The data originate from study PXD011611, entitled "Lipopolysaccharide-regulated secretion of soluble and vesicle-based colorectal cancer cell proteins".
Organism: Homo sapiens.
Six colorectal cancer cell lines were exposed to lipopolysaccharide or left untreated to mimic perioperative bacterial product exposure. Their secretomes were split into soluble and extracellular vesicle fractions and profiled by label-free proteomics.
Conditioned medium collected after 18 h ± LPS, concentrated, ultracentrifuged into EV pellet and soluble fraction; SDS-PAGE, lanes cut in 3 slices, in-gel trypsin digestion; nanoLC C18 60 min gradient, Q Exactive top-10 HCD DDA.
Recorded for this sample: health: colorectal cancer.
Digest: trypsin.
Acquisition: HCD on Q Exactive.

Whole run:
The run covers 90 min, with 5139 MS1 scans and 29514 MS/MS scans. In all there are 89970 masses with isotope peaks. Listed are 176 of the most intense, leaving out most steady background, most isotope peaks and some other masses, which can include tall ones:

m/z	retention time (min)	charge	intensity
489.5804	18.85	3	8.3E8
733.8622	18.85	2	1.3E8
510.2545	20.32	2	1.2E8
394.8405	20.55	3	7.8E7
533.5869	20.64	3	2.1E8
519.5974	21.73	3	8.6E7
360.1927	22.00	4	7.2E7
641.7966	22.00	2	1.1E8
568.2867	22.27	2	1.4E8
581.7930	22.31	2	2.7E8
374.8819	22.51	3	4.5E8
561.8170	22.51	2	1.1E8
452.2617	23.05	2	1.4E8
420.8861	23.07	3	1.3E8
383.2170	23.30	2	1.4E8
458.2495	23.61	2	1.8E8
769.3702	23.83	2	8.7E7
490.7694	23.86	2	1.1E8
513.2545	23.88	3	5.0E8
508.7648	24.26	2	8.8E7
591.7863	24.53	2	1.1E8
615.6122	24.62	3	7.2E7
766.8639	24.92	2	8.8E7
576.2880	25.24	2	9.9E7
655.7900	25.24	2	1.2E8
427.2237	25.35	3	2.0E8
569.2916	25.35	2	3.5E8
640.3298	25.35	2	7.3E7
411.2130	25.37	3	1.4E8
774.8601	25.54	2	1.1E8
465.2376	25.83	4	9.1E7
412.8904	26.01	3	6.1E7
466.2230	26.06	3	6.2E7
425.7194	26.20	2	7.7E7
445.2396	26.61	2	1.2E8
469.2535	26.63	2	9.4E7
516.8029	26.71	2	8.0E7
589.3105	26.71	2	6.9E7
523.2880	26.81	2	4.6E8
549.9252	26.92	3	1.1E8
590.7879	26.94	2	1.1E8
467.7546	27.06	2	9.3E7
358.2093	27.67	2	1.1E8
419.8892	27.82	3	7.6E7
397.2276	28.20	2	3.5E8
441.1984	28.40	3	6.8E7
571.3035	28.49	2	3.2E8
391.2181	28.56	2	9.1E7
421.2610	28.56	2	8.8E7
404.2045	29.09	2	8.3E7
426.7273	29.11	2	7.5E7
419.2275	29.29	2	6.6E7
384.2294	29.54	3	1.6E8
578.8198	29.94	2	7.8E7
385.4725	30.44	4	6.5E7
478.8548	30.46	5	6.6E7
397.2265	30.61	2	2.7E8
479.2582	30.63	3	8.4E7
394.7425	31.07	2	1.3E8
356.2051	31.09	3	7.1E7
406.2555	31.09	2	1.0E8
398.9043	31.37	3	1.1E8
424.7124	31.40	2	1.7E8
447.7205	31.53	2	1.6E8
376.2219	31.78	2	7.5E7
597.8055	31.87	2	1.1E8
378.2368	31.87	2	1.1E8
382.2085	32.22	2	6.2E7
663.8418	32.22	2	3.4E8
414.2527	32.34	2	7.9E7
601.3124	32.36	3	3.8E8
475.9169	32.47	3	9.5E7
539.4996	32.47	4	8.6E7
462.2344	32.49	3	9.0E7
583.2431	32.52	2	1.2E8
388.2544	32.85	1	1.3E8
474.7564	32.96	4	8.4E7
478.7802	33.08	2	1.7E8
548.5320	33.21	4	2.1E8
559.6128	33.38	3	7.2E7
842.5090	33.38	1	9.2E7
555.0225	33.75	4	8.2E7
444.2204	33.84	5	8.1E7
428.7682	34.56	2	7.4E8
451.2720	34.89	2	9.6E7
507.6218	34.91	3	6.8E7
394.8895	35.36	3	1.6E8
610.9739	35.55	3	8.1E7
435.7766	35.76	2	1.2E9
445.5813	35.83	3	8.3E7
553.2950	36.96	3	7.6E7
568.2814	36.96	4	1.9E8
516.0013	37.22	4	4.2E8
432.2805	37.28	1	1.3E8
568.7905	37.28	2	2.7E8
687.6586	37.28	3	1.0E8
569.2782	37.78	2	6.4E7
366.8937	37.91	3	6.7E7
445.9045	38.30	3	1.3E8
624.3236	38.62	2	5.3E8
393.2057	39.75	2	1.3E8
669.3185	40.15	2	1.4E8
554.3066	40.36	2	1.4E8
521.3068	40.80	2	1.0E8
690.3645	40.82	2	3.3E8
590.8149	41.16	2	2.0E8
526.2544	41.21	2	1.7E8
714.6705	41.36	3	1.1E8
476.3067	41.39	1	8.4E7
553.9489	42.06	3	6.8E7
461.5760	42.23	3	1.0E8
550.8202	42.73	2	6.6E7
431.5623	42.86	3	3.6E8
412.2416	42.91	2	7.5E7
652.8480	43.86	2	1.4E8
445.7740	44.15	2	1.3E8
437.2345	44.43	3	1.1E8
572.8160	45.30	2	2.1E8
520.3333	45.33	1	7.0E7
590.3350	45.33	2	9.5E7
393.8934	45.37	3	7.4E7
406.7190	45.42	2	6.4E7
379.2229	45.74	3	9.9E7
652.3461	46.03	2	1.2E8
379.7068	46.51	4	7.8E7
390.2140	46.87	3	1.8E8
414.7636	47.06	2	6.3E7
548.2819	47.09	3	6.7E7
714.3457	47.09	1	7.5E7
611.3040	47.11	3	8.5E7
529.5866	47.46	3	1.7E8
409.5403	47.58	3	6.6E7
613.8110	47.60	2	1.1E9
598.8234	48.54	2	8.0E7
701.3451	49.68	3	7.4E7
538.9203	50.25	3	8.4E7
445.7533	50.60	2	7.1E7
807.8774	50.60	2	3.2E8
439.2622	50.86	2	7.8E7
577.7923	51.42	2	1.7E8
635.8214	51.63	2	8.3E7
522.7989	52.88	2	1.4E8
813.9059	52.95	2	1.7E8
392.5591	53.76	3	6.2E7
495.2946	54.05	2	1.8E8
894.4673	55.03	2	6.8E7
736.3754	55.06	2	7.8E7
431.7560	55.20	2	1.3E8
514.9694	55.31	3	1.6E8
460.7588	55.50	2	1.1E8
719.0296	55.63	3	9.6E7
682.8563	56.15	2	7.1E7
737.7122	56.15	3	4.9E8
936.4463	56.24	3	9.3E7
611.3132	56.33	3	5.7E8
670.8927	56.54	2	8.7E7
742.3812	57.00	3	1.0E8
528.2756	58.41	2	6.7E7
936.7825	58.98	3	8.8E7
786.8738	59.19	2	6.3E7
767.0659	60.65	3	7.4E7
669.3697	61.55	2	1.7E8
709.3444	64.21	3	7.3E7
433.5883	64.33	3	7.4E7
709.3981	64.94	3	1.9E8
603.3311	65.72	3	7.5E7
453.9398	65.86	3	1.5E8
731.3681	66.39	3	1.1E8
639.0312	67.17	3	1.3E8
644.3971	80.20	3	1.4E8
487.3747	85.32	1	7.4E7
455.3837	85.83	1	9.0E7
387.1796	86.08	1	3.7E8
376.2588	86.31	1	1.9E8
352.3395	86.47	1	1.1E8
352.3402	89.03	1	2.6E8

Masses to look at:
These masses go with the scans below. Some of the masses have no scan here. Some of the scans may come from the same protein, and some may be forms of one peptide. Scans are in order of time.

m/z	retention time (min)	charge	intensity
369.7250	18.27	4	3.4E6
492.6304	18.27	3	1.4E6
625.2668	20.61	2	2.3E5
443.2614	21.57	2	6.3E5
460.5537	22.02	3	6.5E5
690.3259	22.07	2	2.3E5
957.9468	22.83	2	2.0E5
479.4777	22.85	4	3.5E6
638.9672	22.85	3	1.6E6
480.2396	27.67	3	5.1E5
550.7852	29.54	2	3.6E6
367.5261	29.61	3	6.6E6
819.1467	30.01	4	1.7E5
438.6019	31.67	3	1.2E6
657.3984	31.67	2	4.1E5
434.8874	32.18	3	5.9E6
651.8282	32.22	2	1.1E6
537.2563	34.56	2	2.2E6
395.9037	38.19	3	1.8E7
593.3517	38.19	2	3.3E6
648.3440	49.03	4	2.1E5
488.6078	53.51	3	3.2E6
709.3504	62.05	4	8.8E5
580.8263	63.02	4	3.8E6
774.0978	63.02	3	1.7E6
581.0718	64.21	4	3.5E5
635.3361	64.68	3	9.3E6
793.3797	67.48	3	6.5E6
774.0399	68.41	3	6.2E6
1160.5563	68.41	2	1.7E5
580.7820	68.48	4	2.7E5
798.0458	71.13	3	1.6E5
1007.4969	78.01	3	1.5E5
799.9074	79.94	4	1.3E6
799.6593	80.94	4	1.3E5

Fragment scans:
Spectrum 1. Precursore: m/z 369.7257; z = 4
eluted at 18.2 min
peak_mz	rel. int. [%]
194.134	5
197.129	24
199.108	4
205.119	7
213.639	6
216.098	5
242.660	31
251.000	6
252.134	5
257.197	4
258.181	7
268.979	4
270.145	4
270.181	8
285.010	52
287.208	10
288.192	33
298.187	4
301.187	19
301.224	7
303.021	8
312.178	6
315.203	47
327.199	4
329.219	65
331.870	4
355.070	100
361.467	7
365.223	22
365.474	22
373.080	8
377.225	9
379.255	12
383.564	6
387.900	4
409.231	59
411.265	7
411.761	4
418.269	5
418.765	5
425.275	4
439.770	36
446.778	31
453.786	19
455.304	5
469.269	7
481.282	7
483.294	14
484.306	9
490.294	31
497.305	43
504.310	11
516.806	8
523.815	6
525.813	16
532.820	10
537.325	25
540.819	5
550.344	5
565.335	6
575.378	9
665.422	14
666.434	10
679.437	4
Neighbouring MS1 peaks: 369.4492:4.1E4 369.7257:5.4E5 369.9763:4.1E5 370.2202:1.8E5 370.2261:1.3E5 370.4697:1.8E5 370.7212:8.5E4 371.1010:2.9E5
Ion assignments: [(205.119, "y3++"), (213.639, "b4++"), (216.098, "TGG internal"), (252.134, "PAT-H2O internal"), (257.197, "KK internal"), (258.181, "b2+"), (270.145, "PAT internal"), (301.224, "a3+"), (312.178, "y2+"), (327.199, "y9+++"), (329.219, "b3+"), (365.223, "precursor-H2O++++"), (365.474, "precursor-NH3++++"), (409.231, "y3+"), (439.770, "y8++"), (490.294, "y9++"), (497.305, "b5+"), (516.806, "y10-H2O++"), (525.813, "y10++"), (537.325, "y4+"), (565.335, "y11-H2O++"), (665.422, "y5+")]
Best candidate: K(me3)SAPATGGVKKPHR
Estimated confidence: very likely
Protein: Histone H3.1 (H3C1, P68431) (or a close relative)

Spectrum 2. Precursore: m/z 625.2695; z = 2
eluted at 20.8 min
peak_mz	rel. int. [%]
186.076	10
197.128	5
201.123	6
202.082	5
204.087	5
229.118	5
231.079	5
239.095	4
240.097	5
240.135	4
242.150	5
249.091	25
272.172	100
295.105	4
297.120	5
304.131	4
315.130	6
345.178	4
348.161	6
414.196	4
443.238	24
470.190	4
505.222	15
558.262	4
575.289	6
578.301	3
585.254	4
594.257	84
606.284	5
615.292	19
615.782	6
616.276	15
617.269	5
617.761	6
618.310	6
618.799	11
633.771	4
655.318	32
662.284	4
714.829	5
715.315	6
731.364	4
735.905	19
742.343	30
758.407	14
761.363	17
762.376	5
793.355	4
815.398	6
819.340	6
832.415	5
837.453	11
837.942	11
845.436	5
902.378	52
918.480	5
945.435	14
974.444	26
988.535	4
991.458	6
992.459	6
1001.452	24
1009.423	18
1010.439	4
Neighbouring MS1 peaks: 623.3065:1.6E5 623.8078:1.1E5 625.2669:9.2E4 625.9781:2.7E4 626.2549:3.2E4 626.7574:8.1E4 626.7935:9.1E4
Ion assignments: [(231.079, "b2-H2O+"), (249.091, "b2+"), (348.161, "b3+"), (443.238, "y5+"), (558.262, "y6+"), (616.276, "precursor-H2O++"), (655.318, "y7+"), (742.343, "y8+"), (902.378, "y9+"), (1001.452, "y10+")]
Best candidate: M(ox)TVC(cam)SPDGPGGR
Estimated confidence: near certain
Protein: Tumor-associated calcium signal transducer 2 (TACSTD2, P09758)

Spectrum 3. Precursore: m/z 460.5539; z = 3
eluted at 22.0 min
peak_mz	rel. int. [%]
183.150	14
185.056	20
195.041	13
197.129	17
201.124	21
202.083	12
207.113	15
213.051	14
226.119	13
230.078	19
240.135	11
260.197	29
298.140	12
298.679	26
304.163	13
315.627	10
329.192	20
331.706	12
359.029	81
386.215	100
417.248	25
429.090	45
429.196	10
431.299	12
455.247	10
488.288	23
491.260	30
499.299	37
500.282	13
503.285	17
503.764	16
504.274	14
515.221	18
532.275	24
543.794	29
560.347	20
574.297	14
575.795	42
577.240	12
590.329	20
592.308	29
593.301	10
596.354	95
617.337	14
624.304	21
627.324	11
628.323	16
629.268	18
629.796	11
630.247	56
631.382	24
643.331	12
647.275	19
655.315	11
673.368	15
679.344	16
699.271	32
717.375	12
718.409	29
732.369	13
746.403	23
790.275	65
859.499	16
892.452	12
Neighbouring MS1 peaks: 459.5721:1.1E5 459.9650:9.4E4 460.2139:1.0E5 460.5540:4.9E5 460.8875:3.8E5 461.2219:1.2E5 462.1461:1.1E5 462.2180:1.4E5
Ion assignments: [(202.083, "a2+"), (213.051, "b2-NH3+"), (230.078, "b2+"), (260.197, "y2+"), (500.282, "y9-CH4SO++"), (503.285, "y4+"), (503.764, "y8++"), (532.275, "y9++"), (543.794, "y10-CH4SO++"), (575.795, "y10++"), (624.304, "y11-NH3++"), (631.382, "y5+"), (746.403, "y6+"), (859.499, "y7+")]
Best candidate: DNSGM(ox)IDKNELK
Estimated confidence: near certain
Protein: Programmed cell death protein 6 (PDCD6, O75340)

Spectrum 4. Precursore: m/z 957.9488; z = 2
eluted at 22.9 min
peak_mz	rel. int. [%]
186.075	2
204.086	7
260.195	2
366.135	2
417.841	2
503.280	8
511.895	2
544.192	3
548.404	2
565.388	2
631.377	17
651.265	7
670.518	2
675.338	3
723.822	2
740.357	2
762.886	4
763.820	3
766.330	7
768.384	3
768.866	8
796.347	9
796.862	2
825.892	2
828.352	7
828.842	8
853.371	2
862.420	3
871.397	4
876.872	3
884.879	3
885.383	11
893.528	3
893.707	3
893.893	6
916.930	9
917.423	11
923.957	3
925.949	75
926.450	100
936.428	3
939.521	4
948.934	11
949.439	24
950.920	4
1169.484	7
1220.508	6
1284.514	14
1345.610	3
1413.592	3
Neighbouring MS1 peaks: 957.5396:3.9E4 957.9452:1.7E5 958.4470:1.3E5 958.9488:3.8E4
Relative to scan 3, this peptide measures about 535.24 Da heavier. Recurring here: that scan's y2+, y4+ and y5+.
Ion assignments: [(260.195, "y2+"), (503.280, "y4+"), (631.377, "y5+"), (651.265, "b5+"), (763.820, "b13++"), (768.384, "y13++"), (825.892, "y14++"), (828.352, "b14++"), (884.879, "b15++"), (925.949, "precursor-CH4SO++"), (926.450, "precursor-CH4SO++ M+1"), (948.934, "precursor-H2O++"), (949.439, "precursor-NH3++"), (1169.484, "b10+"), (1220.508, "b11-CH4SO+"), (1284.514, "b11+")]
Best candidate: TYDRDNSGM(ox)IDKNELK
Estimated confidence: near certain
Protein: Programmed cell death protein 6 (PDCD6, O75340)

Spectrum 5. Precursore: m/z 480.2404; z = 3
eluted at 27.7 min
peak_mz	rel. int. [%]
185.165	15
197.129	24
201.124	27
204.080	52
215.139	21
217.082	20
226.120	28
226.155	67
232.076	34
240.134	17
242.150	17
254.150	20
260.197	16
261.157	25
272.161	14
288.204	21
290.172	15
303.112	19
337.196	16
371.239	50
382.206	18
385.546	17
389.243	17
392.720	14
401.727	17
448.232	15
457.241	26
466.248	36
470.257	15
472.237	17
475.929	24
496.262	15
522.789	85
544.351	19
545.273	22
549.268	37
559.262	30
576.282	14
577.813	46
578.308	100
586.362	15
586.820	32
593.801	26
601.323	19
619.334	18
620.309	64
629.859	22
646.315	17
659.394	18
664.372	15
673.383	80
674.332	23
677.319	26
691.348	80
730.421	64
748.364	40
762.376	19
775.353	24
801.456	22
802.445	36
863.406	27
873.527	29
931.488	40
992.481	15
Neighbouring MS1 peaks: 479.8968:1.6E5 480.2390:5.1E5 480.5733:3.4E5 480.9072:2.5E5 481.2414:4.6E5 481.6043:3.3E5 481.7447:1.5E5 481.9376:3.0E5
Ion assignments: [(272.161, "y2-H2O+"), (290.172, "y2+"), (389.243, "y3+"), (549.268, "y4+"), (576.282, "b5+"), (620.309, "y5+"), (677.319, "b6+"), (691.348, "y6+"), (748.364, "b7+"), (762.376, "y7+"), (992.481, "y9+")]
Best candidate: GFNKETAAAC(cam)VE(me)K
Estimated confidence: very likely
Protein: Translin (TSN, Q15631)

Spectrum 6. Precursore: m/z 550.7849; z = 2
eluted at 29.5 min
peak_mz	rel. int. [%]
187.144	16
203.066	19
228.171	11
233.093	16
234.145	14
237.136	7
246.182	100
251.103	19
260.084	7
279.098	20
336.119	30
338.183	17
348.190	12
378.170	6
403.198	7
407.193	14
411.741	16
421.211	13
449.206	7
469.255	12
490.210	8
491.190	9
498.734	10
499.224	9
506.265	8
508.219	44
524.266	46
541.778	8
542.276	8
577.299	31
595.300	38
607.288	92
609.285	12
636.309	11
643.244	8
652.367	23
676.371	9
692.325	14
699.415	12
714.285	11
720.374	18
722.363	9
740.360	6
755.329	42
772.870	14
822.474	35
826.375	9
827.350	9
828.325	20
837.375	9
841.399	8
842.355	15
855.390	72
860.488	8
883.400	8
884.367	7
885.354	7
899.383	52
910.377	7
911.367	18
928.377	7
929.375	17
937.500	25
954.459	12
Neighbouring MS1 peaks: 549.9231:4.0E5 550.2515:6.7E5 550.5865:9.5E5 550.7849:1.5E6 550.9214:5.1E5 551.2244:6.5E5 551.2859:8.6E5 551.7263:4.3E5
Ion assignments: [(228.171, "y2-H2O+"), (246.182, "y2+"), (251.103, "a2+"), (279.098, "b2+"), (336.119, "b3+"), (378.170, "YDV internal"), (407.193, "KYD internal"), (411.741, "y7++"), (421.211, "a4+"), (449.206, "b4+"), (469.255, "y8++"), (506.265, "y4-H2O+"), (541.778, "precursor-H2O++"), (542.276, "precursor-NH3++"), (577.299, "b5+"), (652.367, "y5+"), (740.360, "b6+"), (822.474, "y7+"), (837.375, "b7-H2O+"), (855.390, "b7+"), (937.500, "y8+"), (954.459, "b8+")]
Best candidate: YDGLKYDVK
Estimated confidence: near certain
Protein: Translin (TSN, Q15631)

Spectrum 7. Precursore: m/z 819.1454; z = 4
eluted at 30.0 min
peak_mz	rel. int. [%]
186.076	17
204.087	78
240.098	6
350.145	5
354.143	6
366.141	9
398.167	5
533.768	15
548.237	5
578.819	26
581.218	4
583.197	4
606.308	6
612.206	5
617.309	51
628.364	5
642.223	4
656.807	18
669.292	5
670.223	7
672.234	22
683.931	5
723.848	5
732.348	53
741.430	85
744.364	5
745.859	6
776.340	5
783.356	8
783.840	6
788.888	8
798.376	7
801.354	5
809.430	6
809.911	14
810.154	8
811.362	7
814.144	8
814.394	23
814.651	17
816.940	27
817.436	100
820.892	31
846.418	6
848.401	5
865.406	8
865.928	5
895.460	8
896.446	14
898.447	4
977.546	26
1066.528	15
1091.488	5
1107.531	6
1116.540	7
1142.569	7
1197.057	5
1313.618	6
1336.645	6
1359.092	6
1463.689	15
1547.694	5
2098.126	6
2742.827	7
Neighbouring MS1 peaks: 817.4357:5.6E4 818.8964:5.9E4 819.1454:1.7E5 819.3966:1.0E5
Ion assignments: [(240.098, "b2-NH3+"), (354.143, "b3-NH3+"), (398.167, "PNGE internal"), (533.768, "y10++"), (732.348, "y14++"), (788.888, "y15++"), (814.144, "precursor-H2O++++"), (814.394, "precursor-NH3++++"), (814.651, "precursor-NH3++++ M+1"), (848.401, "b16++"), (1066.528, "y10+"), (1463.689, "y14+")]
Best candidate: QQNAESQGKAPEEQGLLPNGEPSQHSSAPQK isolated at M+2
Estimated confidence: toss-up
Protein: Actin filament-associated protein 1-like 2 (AFAP1L2, Q8N4X5), if the peptide is right

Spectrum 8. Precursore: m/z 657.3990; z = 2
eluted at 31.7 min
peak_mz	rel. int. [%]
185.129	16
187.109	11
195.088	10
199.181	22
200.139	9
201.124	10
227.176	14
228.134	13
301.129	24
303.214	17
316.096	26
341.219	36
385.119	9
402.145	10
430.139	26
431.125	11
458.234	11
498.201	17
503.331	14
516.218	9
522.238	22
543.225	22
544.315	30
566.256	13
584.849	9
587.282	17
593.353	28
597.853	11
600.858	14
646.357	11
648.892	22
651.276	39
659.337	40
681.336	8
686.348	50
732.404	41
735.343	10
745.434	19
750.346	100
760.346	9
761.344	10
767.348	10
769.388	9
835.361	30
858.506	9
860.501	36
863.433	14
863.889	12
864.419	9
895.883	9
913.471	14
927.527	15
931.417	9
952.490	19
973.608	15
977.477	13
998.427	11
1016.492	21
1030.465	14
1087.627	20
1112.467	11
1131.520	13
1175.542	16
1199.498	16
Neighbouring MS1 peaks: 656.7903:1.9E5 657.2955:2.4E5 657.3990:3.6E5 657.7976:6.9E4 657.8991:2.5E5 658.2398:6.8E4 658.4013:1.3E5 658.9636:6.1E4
Ion assignments: [(199.181, "a2+"), (227.176, "b2+"), (303.214, "y2+"), (341.219, "b3+"), (503.331, "y4+"), (544.315, "y9++"), (600.858, "y10++"), (648.892, "precursor-NH3++"), (732.404, "y6+"), (860.501, "y7+"), (1087.627, "y9+")]
Best candidate: LLNLKNDSLRK
Estimated confidence: near certain
Protein: Translin (TSN, Q15631)
Probably mixed in: ISNYGWDQSDK/2 at m/z 656.79, with b2+ 201.124, y7+ 835.361, y8+ 998.427, y9+ 1112.467, y10+ 1199.498

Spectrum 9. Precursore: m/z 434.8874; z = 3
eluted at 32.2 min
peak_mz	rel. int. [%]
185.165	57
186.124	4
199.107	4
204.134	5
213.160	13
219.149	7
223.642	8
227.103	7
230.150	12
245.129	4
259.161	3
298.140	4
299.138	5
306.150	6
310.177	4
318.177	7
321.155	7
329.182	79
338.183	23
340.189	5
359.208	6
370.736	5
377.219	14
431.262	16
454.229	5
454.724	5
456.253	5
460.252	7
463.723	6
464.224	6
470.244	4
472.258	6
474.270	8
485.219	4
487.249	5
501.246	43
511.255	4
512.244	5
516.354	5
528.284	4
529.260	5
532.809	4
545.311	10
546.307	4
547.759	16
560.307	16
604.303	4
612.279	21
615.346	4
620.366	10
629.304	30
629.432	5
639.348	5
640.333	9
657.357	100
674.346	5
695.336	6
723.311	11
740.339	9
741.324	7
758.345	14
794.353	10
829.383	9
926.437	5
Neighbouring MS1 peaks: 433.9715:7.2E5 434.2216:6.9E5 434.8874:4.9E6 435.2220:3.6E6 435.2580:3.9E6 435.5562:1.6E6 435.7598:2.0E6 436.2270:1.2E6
Ion assignments: [(230.150, "b2+"), (298.140, "PAE internal"), (321.155, "y2-NH3+"), (338.183, "y2+"), (359.208, "b3-H2O+"), (377.219, "b3+"), (463.723, "y7++"), (464.224, "y7++ M+1"), (474.270, "b4+"), (501.246, "y3+"), (528.284, "b5-NH3+"), (545.311, "b5+"), (612.279, "y4-NH3+"), (629.304, "y4+"), (674.346, "b6+"), (740.339, "y5-H2O+"), (741.324, "y5-NH3+"), (758.345, "y5+"), (829.383, "y6+"), (926.437, "y7+")]
Best candidate: TKFPAEQYYR
Estimated confidence: near certain
Protein: Translin (TSN, Q15631)

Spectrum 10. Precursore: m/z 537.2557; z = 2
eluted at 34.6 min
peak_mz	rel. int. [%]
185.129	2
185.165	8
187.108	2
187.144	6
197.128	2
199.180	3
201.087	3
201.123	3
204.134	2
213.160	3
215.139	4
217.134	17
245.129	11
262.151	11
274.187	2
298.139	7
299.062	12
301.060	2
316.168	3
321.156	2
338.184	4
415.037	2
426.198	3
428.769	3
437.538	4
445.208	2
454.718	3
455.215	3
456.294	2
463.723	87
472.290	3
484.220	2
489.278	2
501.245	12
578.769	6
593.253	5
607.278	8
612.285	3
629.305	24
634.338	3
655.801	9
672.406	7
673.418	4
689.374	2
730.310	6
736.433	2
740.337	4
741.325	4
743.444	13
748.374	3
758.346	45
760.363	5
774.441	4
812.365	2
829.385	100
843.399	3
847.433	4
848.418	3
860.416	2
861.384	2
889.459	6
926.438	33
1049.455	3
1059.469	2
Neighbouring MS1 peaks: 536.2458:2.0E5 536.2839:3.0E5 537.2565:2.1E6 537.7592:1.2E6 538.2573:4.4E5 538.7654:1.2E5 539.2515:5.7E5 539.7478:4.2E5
Compared with scan 9, the neutral mass is about 229.14 Da lighter. Recurring here: that scan's y2+, y3+, y4+, y5+, y6+, y7+ and y7++. Moved by the same mass: scan 9's b4+ to 245.129 (b2+ here), b5+ to 316.168 (b3+ here), b6+ to 445.208 (b4+ here).
Ion assignments: [(201.087, "AE internal"), (217.134, "a2+"), (245.129, "b2+"), (298.139, "PAE internal"), (316.168, "b3+"), (321.156, "y2-NH3+"), (338.184, "y2+"), (426.198, "PAEQ internal"), (445.208, "b4+"), (454.718, "y7-H2O++"), (463.723, "y7++"), (484.220, "y3-NH3+"), (501.245, "y3+"), (629.305, "y4+"), (740.337, "y5-H2O+"), (741.325, "y5-NH3+"), (758.346, "y5+"), (812.365, "y6-NH3+"), (829.385, "y6+"), (926.438, "y7+")]
Best candidate: FPAEQYYR
Estimated confidence: near certain
Protein: Translin (TSN, Q15631)

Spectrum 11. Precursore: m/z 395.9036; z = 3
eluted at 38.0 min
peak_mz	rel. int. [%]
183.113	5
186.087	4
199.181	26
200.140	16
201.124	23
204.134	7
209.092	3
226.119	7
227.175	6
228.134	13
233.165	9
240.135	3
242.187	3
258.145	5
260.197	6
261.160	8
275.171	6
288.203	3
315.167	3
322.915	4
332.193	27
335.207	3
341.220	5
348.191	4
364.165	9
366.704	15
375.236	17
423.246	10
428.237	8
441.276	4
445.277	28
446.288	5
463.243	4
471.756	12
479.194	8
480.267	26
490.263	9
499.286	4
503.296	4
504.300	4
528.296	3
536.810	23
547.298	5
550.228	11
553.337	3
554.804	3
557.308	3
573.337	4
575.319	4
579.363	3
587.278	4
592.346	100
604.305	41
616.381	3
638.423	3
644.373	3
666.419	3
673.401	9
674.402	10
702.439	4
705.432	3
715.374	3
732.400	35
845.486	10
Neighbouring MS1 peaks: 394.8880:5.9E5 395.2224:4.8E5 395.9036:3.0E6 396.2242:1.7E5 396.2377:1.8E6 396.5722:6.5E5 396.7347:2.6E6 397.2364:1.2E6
Compared with scan 8, this peptide measures about 128.09 Da lighter. Recurring here: that scan's b2+ and b3+. Shifted by that mass, divided by the ion's charge: scan 8's y4+ to 375.236 (y3+ here), y6+ to 604.305 (y5+ here), y7+ to 732.400 (y6+ here), y9++ to 480.267 (y8++ here), y10++ to 536.810 (y9++ here).
Ion assignments: [(199.181, "a2+"), (227.175, "b2+"), (288.203, "y2+"), (341.220, "b3+"), (366.704, "y6++"), (375.236, "y3+"), (423.246, "y7++"), (471.756, "y8-NH3++"), (480.267, "y8++"), (490.263, "y4+"), (528.296, "y9-NH3++"), (536.810, "y9++"), (587.278, "y5-NH3+"), (604.305, "y5+"), (715.374, "y6-NH3+"), (732.400, "y6+"), (845.486, "y7+")]
Best candidate: LLNLKNDSLR
Estimated confidence: near certain
Protein: Translin (TSN, Q15631)
Probably mixed in: SLFLGQK/2 at m/z 396.73, with b2+ 201.124, y2+ 275.171, y3+ 332.193, b3+ 348.191, y4+ 445.277, y5+ 592.346, y6+ 705.432

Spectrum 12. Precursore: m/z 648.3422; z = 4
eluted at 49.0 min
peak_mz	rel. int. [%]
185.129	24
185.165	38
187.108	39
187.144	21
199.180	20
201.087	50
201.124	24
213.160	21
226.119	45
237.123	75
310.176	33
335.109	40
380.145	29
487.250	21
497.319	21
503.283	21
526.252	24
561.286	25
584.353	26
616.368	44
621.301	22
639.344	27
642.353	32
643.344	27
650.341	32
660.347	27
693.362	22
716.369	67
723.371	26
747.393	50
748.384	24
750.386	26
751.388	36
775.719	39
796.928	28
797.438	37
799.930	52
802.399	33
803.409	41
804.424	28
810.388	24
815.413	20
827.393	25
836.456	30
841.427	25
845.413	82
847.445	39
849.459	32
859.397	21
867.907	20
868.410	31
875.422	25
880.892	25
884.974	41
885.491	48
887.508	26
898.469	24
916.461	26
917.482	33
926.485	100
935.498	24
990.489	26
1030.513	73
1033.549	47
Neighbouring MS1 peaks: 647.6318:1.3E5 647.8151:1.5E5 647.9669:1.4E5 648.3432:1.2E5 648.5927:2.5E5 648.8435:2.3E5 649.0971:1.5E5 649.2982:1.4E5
Ion assignments: [(201.087, "b2+"), (226.119, "AGP internal"), (497.319, "y4+"), (584.353, "y5+"), (639.344, "y11++"), (747.393, "y13++"), (796.928, "y14++"), (797.438, "y23+++"), (815.413, "b24+++"), (847.445, "y15++"), (917.482, "y17-H2O++"), (926.485, "y17++"), (1033.549, "y19++")]
Best candidate: AEAGPVTLGTTVDTTHLENVSPRPK
Estimated confidence: very likely
Protein: Actin filament-associated protein 1-like 2 (AFAP1L2, Q8N4X5)

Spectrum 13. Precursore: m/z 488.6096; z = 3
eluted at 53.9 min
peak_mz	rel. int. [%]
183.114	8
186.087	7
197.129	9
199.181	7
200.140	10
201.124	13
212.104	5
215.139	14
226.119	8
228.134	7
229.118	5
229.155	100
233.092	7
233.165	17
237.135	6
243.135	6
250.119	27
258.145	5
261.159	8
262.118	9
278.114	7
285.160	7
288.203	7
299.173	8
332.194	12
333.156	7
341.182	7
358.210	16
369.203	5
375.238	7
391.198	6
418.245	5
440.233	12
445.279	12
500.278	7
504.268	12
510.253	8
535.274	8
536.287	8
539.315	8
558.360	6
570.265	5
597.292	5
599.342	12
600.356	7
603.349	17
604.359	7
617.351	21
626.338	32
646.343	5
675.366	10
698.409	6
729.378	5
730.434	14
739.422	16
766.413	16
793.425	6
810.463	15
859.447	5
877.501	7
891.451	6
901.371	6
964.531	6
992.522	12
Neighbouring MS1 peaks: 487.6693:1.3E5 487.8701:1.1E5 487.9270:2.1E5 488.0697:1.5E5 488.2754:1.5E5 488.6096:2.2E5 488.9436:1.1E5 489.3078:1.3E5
Ion assignments: [(288.203, "y2+"), (358.210, "y3-NH3+"), (375.238, "y3+"), (500.278, "b4+"), (536.287, "b9-H2O++"), (599.342, "b5+"), (603.349, "y5+"), (698.409, "b6+"), (766.413, "y6+"), (964.531, "y8+")]
Best candidate: KVE(me)EVVYDLSIR
Estimated confidence: long shot
Close rivals: KVEE(me)VVYDLSIR - long shot
Protein: Translin (TSN, Q15631), if the peptide is right

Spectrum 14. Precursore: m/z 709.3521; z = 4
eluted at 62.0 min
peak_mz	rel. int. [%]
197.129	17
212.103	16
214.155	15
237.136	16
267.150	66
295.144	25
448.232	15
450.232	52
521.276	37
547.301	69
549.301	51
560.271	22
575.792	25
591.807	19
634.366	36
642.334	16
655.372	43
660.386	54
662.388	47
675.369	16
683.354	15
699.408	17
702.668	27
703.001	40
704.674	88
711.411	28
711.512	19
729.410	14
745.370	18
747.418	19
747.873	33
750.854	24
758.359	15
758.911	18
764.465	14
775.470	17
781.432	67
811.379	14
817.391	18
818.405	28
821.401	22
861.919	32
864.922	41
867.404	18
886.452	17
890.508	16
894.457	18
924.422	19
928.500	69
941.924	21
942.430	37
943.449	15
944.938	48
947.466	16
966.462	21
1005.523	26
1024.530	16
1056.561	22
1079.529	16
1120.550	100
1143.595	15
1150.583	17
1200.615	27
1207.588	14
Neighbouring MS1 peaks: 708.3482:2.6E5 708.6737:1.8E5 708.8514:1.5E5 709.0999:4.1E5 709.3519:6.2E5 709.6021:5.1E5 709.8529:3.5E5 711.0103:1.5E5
Ion assignments: [(212.103, "GPG internal"), (237.136, "b2+"), (448.232, "b5+"), (521.276, "y4+"), (547.301, "b6+"), (575.792, "b12++"), (591.807, "y10-H2O++"), (634.366, "y5+"), (660.386, "b7+"), (729.410, "b8-H2O+"), (747.418, "b8+"), (781.432, "y6+"), (817.391, "b17++"), (894.457, "b9+"), (928.500, "y7+"), (944.938, "b20-NH3++"), (1056.561, "y8+"), (1079.529, "b11+"), (1143.595, "y9+"), (1150.583, "b12+"), (1200.615, "y10+"), (1207.588, "b13+")]
Best candidate: HVGPGVLSM(ox)ANAGPNTNGSQFFIC(cam)TIK isolated at M+1
Estimated confidence: very likely
Protein: Peptidyl-prolyl cis-trans isomerase F, mitochondrial (PPIF, P30405)

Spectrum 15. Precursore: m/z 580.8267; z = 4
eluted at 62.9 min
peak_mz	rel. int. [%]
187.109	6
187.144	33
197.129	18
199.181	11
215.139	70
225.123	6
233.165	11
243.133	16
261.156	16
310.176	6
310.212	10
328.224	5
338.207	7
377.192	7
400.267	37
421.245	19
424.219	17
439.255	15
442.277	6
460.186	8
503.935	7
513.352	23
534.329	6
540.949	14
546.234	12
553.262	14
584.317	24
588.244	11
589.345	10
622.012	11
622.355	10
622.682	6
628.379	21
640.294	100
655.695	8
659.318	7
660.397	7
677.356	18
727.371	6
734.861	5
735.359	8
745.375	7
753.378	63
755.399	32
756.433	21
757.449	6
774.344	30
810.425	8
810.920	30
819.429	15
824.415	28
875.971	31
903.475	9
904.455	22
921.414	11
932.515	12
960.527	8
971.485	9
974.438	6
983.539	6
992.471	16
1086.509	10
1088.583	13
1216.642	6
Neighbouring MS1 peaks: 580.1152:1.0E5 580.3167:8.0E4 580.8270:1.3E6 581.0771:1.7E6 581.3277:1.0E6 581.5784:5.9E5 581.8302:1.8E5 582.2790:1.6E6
Ion assignments: [(215.139, "a2+"), (225.123, "b2-H2O+"), (243.133, "b2+"), (328.224, "a3+"), (338.207, "b3-H2O+"), (400.267, "y3+"), (439.255, "b4-H2O+"), (503.935, "y14+++"), (513.352, "y4+"), (584.317, "y16+++"), (622.012, "y17+++"), (628.379, "y5+"), (655.695, "y18+++"), (677.356, "y12++"), (755.399, "y14++"), (756.433, "y6+"), (810.425, "y15-H2O++"), (810.920, "y15-NH3++"), (819.429, "y15++"), (875.971, "y16++"), (932.515, "y17++"), (960.527, "y8+"), (1088.583, "y10+"), (1216.642, "y11+")]
Best candidate: EILTLLQGVHQGAGFQDIPKR
Estimated confidence: near certain
Protein: Translin (TSN, Q15631)

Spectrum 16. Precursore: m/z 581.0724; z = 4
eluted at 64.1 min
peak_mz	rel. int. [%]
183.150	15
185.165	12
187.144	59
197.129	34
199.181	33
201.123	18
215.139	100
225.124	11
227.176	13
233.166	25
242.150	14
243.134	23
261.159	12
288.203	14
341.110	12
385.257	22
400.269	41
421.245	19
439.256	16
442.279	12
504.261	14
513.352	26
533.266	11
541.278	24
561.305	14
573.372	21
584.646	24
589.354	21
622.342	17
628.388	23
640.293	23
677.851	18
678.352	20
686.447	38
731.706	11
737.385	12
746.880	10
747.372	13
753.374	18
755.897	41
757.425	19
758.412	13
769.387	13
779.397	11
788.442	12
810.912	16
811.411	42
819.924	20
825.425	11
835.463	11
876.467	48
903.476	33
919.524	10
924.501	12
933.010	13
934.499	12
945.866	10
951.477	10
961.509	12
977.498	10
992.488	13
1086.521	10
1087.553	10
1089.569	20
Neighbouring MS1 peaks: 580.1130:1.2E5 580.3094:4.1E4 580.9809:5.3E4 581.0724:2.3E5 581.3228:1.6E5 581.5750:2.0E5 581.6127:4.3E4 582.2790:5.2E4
Compared with scan 15, this peptide measures about 0.98 Da heavier. Shared peaks include scan 15's b2+, y3+, y4+ and y5+. Shifted by that mass, divided by the ion's charge: scan 15's y6+ to 757.425, y8+ to 961.509, y10+ to 1089.569, y12++ to 677.851, y14++ to 755.897.
Ion assignments: [(199.181, "IL-CO internal"), (215.139, "a2+"), (225.124, "b2-H2O+"), (227.176, "IL internal"), (242.150, "LQ internal"), (243.134, "b2+"), (400.269, "y3+"), (439.256, "b4-H2O+"), (504.261, "y14+++"), (513.352, "y4+"), (584.646, "y16+++"), (622.342, "y17+++"), (628.388, "y5+"), (677.851, "y12++"), (678.352, "y12++ M+1"), (746.880, "y14-H2O++"), (747.372, "y14-NH3++"), (755.897, "y14++"), (757.425, "y6+"), (810.912, "y15-H2O++"), (811.411, "y15-NH3++"), (819.924, "y15++"), (876.467, "y16++"), (924.501, "y17-NH3++"), (933.010, "y17++"), (961.509, "y8+"), (1089.569, "y10+")]
Best candidate: EILTLLQGVHQGAGFQ(deam)DIPKR
Estimated confidence: near certain
Protein: Translin (TSN, Q15631)

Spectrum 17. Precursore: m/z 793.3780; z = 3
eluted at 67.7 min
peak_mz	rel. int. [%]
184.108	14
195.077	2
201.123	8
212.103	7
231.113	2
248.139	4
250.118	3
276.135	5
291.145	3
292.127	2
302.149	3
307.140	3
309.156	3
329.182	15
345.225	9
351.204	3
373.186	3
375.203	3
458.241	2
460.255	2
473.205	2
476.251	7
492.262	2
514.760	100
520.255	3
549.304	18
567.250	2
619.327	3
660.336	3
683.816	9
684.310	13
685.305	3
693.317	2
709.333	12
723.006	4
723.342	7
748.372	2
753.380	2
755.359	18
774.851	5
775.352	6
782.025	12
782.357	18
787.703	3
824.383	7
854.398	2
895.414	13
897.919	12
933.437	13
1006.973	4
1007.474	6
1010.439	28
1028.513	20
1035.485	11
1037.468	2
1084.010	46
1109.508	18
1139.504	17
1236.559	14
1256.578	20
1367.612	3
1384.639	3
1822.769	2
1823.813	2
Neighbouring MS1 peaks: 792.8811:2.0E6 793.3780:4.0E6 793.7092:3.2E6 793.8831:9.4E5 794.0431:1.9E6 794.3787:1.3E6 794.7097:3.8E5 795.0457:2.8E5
Ion assignments: [(184.108, "a2+"), (195.077, "b2-NH3+"), (212.103, "b2+"), (276.135, "GFA internal"), (291.145, "b3-H2O+"), (292.127, "b3-NH3+"), (302.149, "PGF internal"), (309.156, "b3+"), (345.225, "y3+"), (373.186, "PGFA internal"), (460.255, "y4+"), (514.760, "y9++"), (520.255, "PGFAF internal"), (619.327, "PGFAFV internal"), (660.336, "y6+"), (723.006, "y19+++"), (723.342, "y19+++ M+1"), (755.359, "y20+++"), (774.851, "y13++"), (775.352, "y7+"), (787.703, "precursor-NH3+++"), (824.383, "y14++"), (895.414, "b16++"), (897.919, "y15++"), (933.437, "y16++"), (1006.973, "y17++"), (1007.474, "y17++ M+1"), (1028.513, "y9+"), (1035.485, "y18++"), (1084.010, "y19++")]
Best candidate: NPPGFAFVEFEDPRDAEDAVR
Estimated confidence: very likely
Protein: Serine/arginine-rich splicing factor 7 (SRSF7, Q16629)

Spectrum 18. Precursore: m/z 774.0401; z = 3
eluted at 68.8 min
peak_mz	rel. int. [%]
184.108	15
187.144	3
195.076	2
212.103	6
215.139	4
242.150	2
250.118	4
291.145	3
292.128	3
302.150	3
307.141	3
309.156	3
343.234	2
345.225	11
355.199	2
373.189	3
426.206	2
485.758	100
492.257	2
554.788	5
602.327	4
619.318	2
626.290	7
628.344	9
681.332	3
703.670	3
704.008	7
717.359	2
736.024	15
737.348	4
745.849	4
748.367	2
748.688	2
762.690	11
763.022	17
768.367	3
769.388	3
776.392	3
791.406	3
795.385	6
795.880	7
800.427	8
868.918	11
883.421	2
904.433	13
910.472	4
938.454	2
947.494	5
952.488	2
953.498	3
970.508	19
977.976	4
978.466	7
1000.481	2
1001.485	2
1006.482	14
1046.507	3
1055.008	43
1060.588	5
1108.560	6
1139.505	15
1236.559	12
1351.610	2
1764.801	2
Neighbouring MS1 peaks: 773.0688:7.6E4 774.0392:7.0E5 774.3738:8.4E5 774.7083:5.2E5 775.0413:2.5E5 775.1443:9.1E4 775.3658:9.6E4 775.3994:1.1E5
Ion assignments: [(184.108, "a2+"), (195.076, "b2-NH3+"), (212.103, "b2+"), (291.145, "b3-H2O+"), (292.128, "b3-NH3+"), (302.150, "PGF internal"), (309.156, "b3+"), (345.225, "y3+"), (373.189, "PGFA internal"), (485.758, "y9++"), (602.327, "y6+"), (626.290, "PRDAAD internal"), (681.332, "y12++"), (703.670, "y19+++"), (704.008, "y19+++ M+1"), (717.359, "y7+"), (736.024, "y20+++"), (745.849, "y13++"), (768.367, "precursor-NH3+++"), (795.385, "y14++"), (795.880, "y14++ M+1"), (868.918, "y15++"), (904.433, "y16++"), (970.508, "y9+"), (977.976, "y17++"), (1006.482, "y18++"), (1055.008, "y19++")]
Best candidate: NPPGFAFVEFEDPRDAADAVR
Estimated confidence: near certain
Protein: Serine/arginine-rich splicing factor 3 (SRSF3, P84103)

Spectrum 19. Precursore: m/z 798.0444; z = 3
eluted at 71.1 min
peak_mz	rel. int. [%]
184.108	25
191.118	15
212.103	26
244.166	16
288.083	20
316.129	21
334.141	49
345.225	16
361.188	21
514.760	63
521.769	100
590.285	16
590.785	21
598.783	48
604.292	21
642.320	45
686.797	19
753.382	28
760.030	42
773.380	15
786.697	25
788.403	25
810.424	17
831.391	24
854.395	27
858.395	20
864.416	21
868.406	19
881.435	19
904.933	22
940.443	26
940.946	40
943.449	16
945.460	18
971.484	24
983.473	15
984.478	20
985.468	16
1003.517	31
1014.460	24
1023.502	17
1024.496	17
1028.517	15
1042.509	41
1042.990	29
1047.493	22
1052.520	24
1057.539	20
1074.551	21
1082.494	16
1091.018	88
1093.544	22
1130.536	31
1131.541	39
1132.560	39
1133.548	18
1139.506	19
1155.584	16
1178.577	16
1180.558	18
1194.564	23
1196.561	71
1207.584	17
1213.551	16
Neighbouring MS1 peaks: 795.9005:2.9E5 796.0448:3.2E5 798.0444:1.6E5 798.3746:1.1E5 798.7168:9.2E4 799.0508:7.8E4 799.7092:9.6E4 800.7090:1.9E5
Ion assignments: [(184.108, "a2+"), (212.103, "b2+"), (345.225, "y3+"), (514.760, "y9++"), (642.320, "y6-H2O+"), (760.030, "y20+++"), (831.391, "y14++"), (858.395, "b15-NH3++"), (904.933, "y15++"), (940.443, "y16++"), (940.946, "y16++ M+1"), (1028.517, "y9+"), (1042.509, "y18++"), (1082.494, "y19-NH3++"), (1091.018, "y19++"), (1130.536, "y20-H2O++"), (1196.561, "precursor++")]
Best candidate: NPPGFAFVEFE(me)DPRDAEDAVR
Estimated confidence: long shot
Close rivals: NPPGFAFVE(me)FEDPRDAEDAVR - long shot
Protein: Serine/arginine-rich splicing factor 7 (SRSF7, Q16629), if the peptide is right

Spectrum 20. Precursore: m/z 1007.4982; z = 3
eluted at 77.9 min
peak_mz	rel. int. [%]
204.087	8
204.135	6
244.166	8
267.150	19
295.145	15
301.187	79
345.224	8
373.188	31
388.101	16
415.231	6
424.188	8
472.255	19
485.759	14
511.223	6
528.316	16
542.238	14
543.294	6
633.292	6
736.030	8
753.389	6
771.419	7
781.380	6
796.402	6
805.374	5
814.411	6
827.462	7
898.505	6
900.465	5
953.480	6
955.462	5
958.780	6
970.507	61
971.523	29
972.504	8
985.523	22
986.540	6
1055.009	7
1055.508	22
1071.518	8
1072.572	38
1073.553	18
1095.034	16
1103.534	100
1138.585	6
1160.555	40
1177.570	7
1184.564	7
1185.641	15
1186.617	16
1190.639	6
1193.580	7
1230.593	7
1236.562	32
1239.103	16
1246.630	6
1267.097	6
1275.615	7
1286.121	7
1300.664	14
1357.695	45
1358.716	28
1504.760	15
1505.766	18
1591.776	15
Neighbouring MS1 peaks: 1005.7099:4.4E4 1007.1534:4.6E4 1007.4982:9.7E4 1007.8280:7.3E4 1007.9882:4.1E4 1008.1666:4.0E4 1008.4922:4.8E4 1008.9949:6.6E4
Ion assignments: [(345.224, "y3+"), (373.188, "b3+"), (472.255, "b4+"), (485.759, "y9++"), (543.294, "b5+"), (796.402, "b7-H2O+"), (953.480, "y9-NH3+"), (970.507, "y9+"), (1055.009, "y19++"), (1055.508, "y19++ M+1"), (1103.534, "y20++"), (1230.593, "y22-NH3++"), (1239.103, "y22++")]
Best candidate: SVWVARN(deam)PPGFAFVEFEDPRDAADAVR isolated at M+1
Estimated confidence: likely
Close rivals: SVWVARNPPGFAFVEFEDPRDAADAVR isolated at M+2 - long shot
Protein: Serine/arginine-rich splicing factor 3 (SRSF3, P84103)

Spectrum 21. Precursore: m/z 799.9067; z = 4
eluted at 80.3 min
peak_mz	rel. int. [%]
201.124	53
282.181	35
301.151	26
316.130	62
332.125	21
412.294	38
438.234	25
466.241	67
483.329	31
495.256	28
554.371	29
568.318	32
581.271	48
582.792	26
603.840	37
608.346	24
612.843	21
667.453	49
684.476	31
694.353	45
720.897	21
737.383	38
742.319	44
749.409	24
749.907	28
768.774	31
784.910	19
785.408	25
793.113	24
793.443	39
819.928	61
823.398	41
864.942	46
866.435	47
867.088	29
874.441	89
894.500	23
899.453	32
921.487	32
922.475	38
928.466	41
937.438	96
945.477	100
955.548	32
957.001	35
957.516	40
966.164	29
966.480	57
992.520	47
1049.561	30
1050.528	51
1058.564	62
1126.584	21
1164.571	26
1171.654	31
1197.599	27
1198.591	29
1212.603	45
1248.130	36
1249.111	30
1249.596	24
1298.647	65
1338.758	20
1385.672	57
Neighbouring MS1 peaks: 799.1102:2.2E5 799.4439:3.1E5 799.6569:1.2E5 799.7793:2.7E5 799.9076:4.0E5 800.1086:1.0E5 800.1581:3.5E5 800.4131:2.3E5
Ion assignments: [(201.124, "b2+"), (282.181, "b3-H2O+"), (301.151, "SVN internal"), (466.241, "y4+"), (581.271, "y5+"), (694.353, "y6+"), (823.398, "y7+"), (866.435, "y15-NH3++"), (937.438, "y8+"), (966.164, "y26+++"), (992.520, "y17-H2O++"), (1050.528, "y9+"), (1126.584, "y19++"), (1197.599, "y10+"), (1212.603, "y21++"), (1248.130, "y22++"), (1298.647, "y11+"), (1385.672, "y12+")]
Best candidate: LSVNSVTAGDYSRPLHISTFINELDSGFR isolated at M+1
Estimated confidence: likely
Close rivals: LSVN(deam)SVTAGDYSRPLHISTFINELDSGFR - long shot
Protein: Translin (TSN, Q15631)

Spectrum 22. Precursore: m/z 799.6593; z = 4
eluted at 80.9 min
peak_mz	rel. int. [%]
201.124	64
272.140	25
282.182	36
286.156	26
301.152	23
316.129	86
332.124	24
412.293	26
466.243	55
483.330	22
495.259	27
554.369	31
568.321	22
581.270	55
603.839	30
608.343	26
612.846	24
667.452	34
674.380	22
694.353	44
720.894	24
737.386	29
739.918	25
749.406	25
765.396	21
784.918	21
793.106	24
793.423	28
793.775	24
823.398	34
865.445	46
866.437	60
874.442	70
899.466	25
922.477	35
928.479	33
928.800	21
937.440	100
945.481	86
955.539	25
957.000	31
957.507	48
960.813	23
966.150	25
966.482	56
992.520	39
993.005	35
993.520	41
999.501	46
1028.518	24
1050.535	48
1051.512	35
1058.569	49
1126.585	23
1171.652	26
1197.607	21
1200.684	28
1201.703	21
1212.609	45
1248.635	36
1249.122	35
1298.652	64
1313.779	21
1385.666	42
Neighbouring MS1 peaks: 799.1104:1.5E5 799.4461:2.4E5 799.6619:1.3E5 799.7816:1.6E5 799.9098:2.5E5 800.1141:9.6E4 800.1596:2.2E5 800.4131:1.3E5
Ion assignments: [(201.124, "b2+"), (282.182, "b3-H2O+"), (301.152, "SVN internal"), (466.243, "y4+"), (581.270, "y5+"), (694.353, "y6+"), (823.398, "y7+"), (866.437, "y15-NH3++"), (937.440, "y8+"), (966.150, "y26+++"), (966.482, "y26+++ M+1"), (992.520, "y17-H2O++"), (993.005, "y17-NH3++"), (1050.535, "y9+"), (1126.585, "y19++"), (1197.607, "y10+"), (1212.609, "y21++"), (1298.652, "y11+"), (1385.666, "y12+")]
Best candidate: LSVNSVTAGDYSRPLHISTFINELDSGFR
Estimated confidence: very likely
Protein: Translin (TSN, Q15631)

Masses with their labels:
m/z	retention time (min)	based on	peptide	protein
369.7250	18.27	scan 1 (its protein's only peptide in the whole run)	K(me3)SAPATGGVKKPHR	H3C1 (or a close relative) (rests on one peptide)
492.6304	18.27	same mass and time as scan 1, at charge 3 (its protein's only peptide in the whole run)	K(me3)SAPATGGVKKPHR	H3C1 (or a close relative) (rests on one peptide)
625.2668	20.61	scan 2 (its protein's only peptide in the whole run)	M(ox)TVC(cam)SPDGPGGR	TACSTD2 (rests on one peptide)
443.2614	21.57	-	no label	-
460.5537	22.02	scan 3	DNSGM(ox)IDKNELK	PDCD6
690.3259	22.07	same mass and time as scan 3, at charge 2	DNSGM(ox)IDKNELK	PDCD6
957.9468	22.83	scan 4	TYDRDNSGM(ox)IDKNELK	PDCD6
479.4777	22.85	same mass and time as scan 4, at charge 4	TYDRDNSGM(ox)IDKNELK	PDCD6
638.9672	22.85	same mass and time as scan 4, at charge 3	TYDRDNSGM(ox)IDKNELK	PDCD6
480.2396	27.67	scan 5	GFNKETAAAC(cam)VE(me)K	TSN
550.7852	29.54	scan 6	YDGLKYDVK	TSN
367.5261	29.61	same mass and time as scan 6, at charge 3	YDGLKYDVK	TSN
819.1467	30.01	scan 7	QQNAESQGKAPEEQGLLPNGEPSQHSSAPQK isolated at M+2 (uncertain)	AFAP1L2, if the peptide is right
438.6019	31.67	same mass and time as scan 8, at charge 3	LLNLKNDSLRK	TSN
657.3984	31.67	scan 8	LLNLKNDSLRK	TSN
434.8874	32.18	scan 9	TKFPAEQYYR	TSN
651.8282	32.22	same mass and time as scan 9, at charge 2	TKFPAEQYYR	TSN
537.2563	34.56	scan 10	FPAEQYYR	TSN
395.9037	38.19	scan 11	LLNLKNDSLR	TSN
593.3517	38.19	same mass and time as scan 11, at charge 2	LLNLKNDSLR	TSN
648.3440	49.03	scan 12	AEAGPVTLGTTVDTTHLENVSPRPK	AFAP1L2
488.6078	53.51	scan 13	KVE(me)EVVYDLSIR (only a guess)	TSN, if the peptide is right
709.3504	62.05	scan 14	HVGPGVLSM(ox)ANAGPNTNGSQFFIC(cam)TIK isolated at M+1	PPIF
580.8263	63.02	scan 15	EILTLLQGVHQGAGFQDIPKR	TSN
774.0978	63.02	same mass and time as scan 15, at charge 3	EILTLLQGVHQGAGFQDIPKR	TSN
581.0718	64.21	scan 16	EILTLLQGVHQGAGFQ(deam)DIPKR	TSN
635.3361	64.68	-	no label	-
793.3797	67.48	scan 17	NPPGFAFVEFEDPRDAEDAVR	SRSF7
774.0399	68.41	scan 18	NPPGFAFVEFEDPRDAADAVR	SRSF3
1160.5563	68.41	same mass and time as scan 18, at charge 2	NPPGFAFVEFEDPRDAADAVR	SRSF3
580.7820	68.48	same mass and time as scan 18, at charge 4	NPPGFAFVEFEDPRDAADAVR	SRSF3
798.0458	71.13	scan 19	NPPGFAFVEFE(me)DPRDAEDAVR (only a guess)	SRSF7, if the peptide is right
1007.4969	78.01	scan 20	SVWVARN(deam)PPGFAFVEFEDPRDAADAVR isolated at M+1 (uncertain)	SRSF3
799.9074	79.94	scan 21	LSVNSVTAGDYSRPLHISTFINELDSGFR isolated at M+1 (uncertain)	TSN
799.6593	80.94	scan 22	LSVNSVTAGDYSRPLHISTFINELDSGFR	TSN

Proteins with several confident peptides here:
- Scans 3 and 4: 2 peptides of Programmed cell death protein 6 (PDCD6, O75340). These scans cover residues 101-116 of its 191 residues.
- Scans 5, 6, 8, 9, 10, 11, 15, 16, 21 and 22: 8 peptides of Translin (TSN, Q15631). These scans cover residues 37-57, 77-86, 154-193, 195-203 and 216-228 of its 228 residues. Scan 13 may belong here too.
- Scans 18 and 20: 2 peptides of Serine/arginine-rich splicing factor 3 (SRSF3, P84103). These scans cover residues 38-64 of its 164 residues.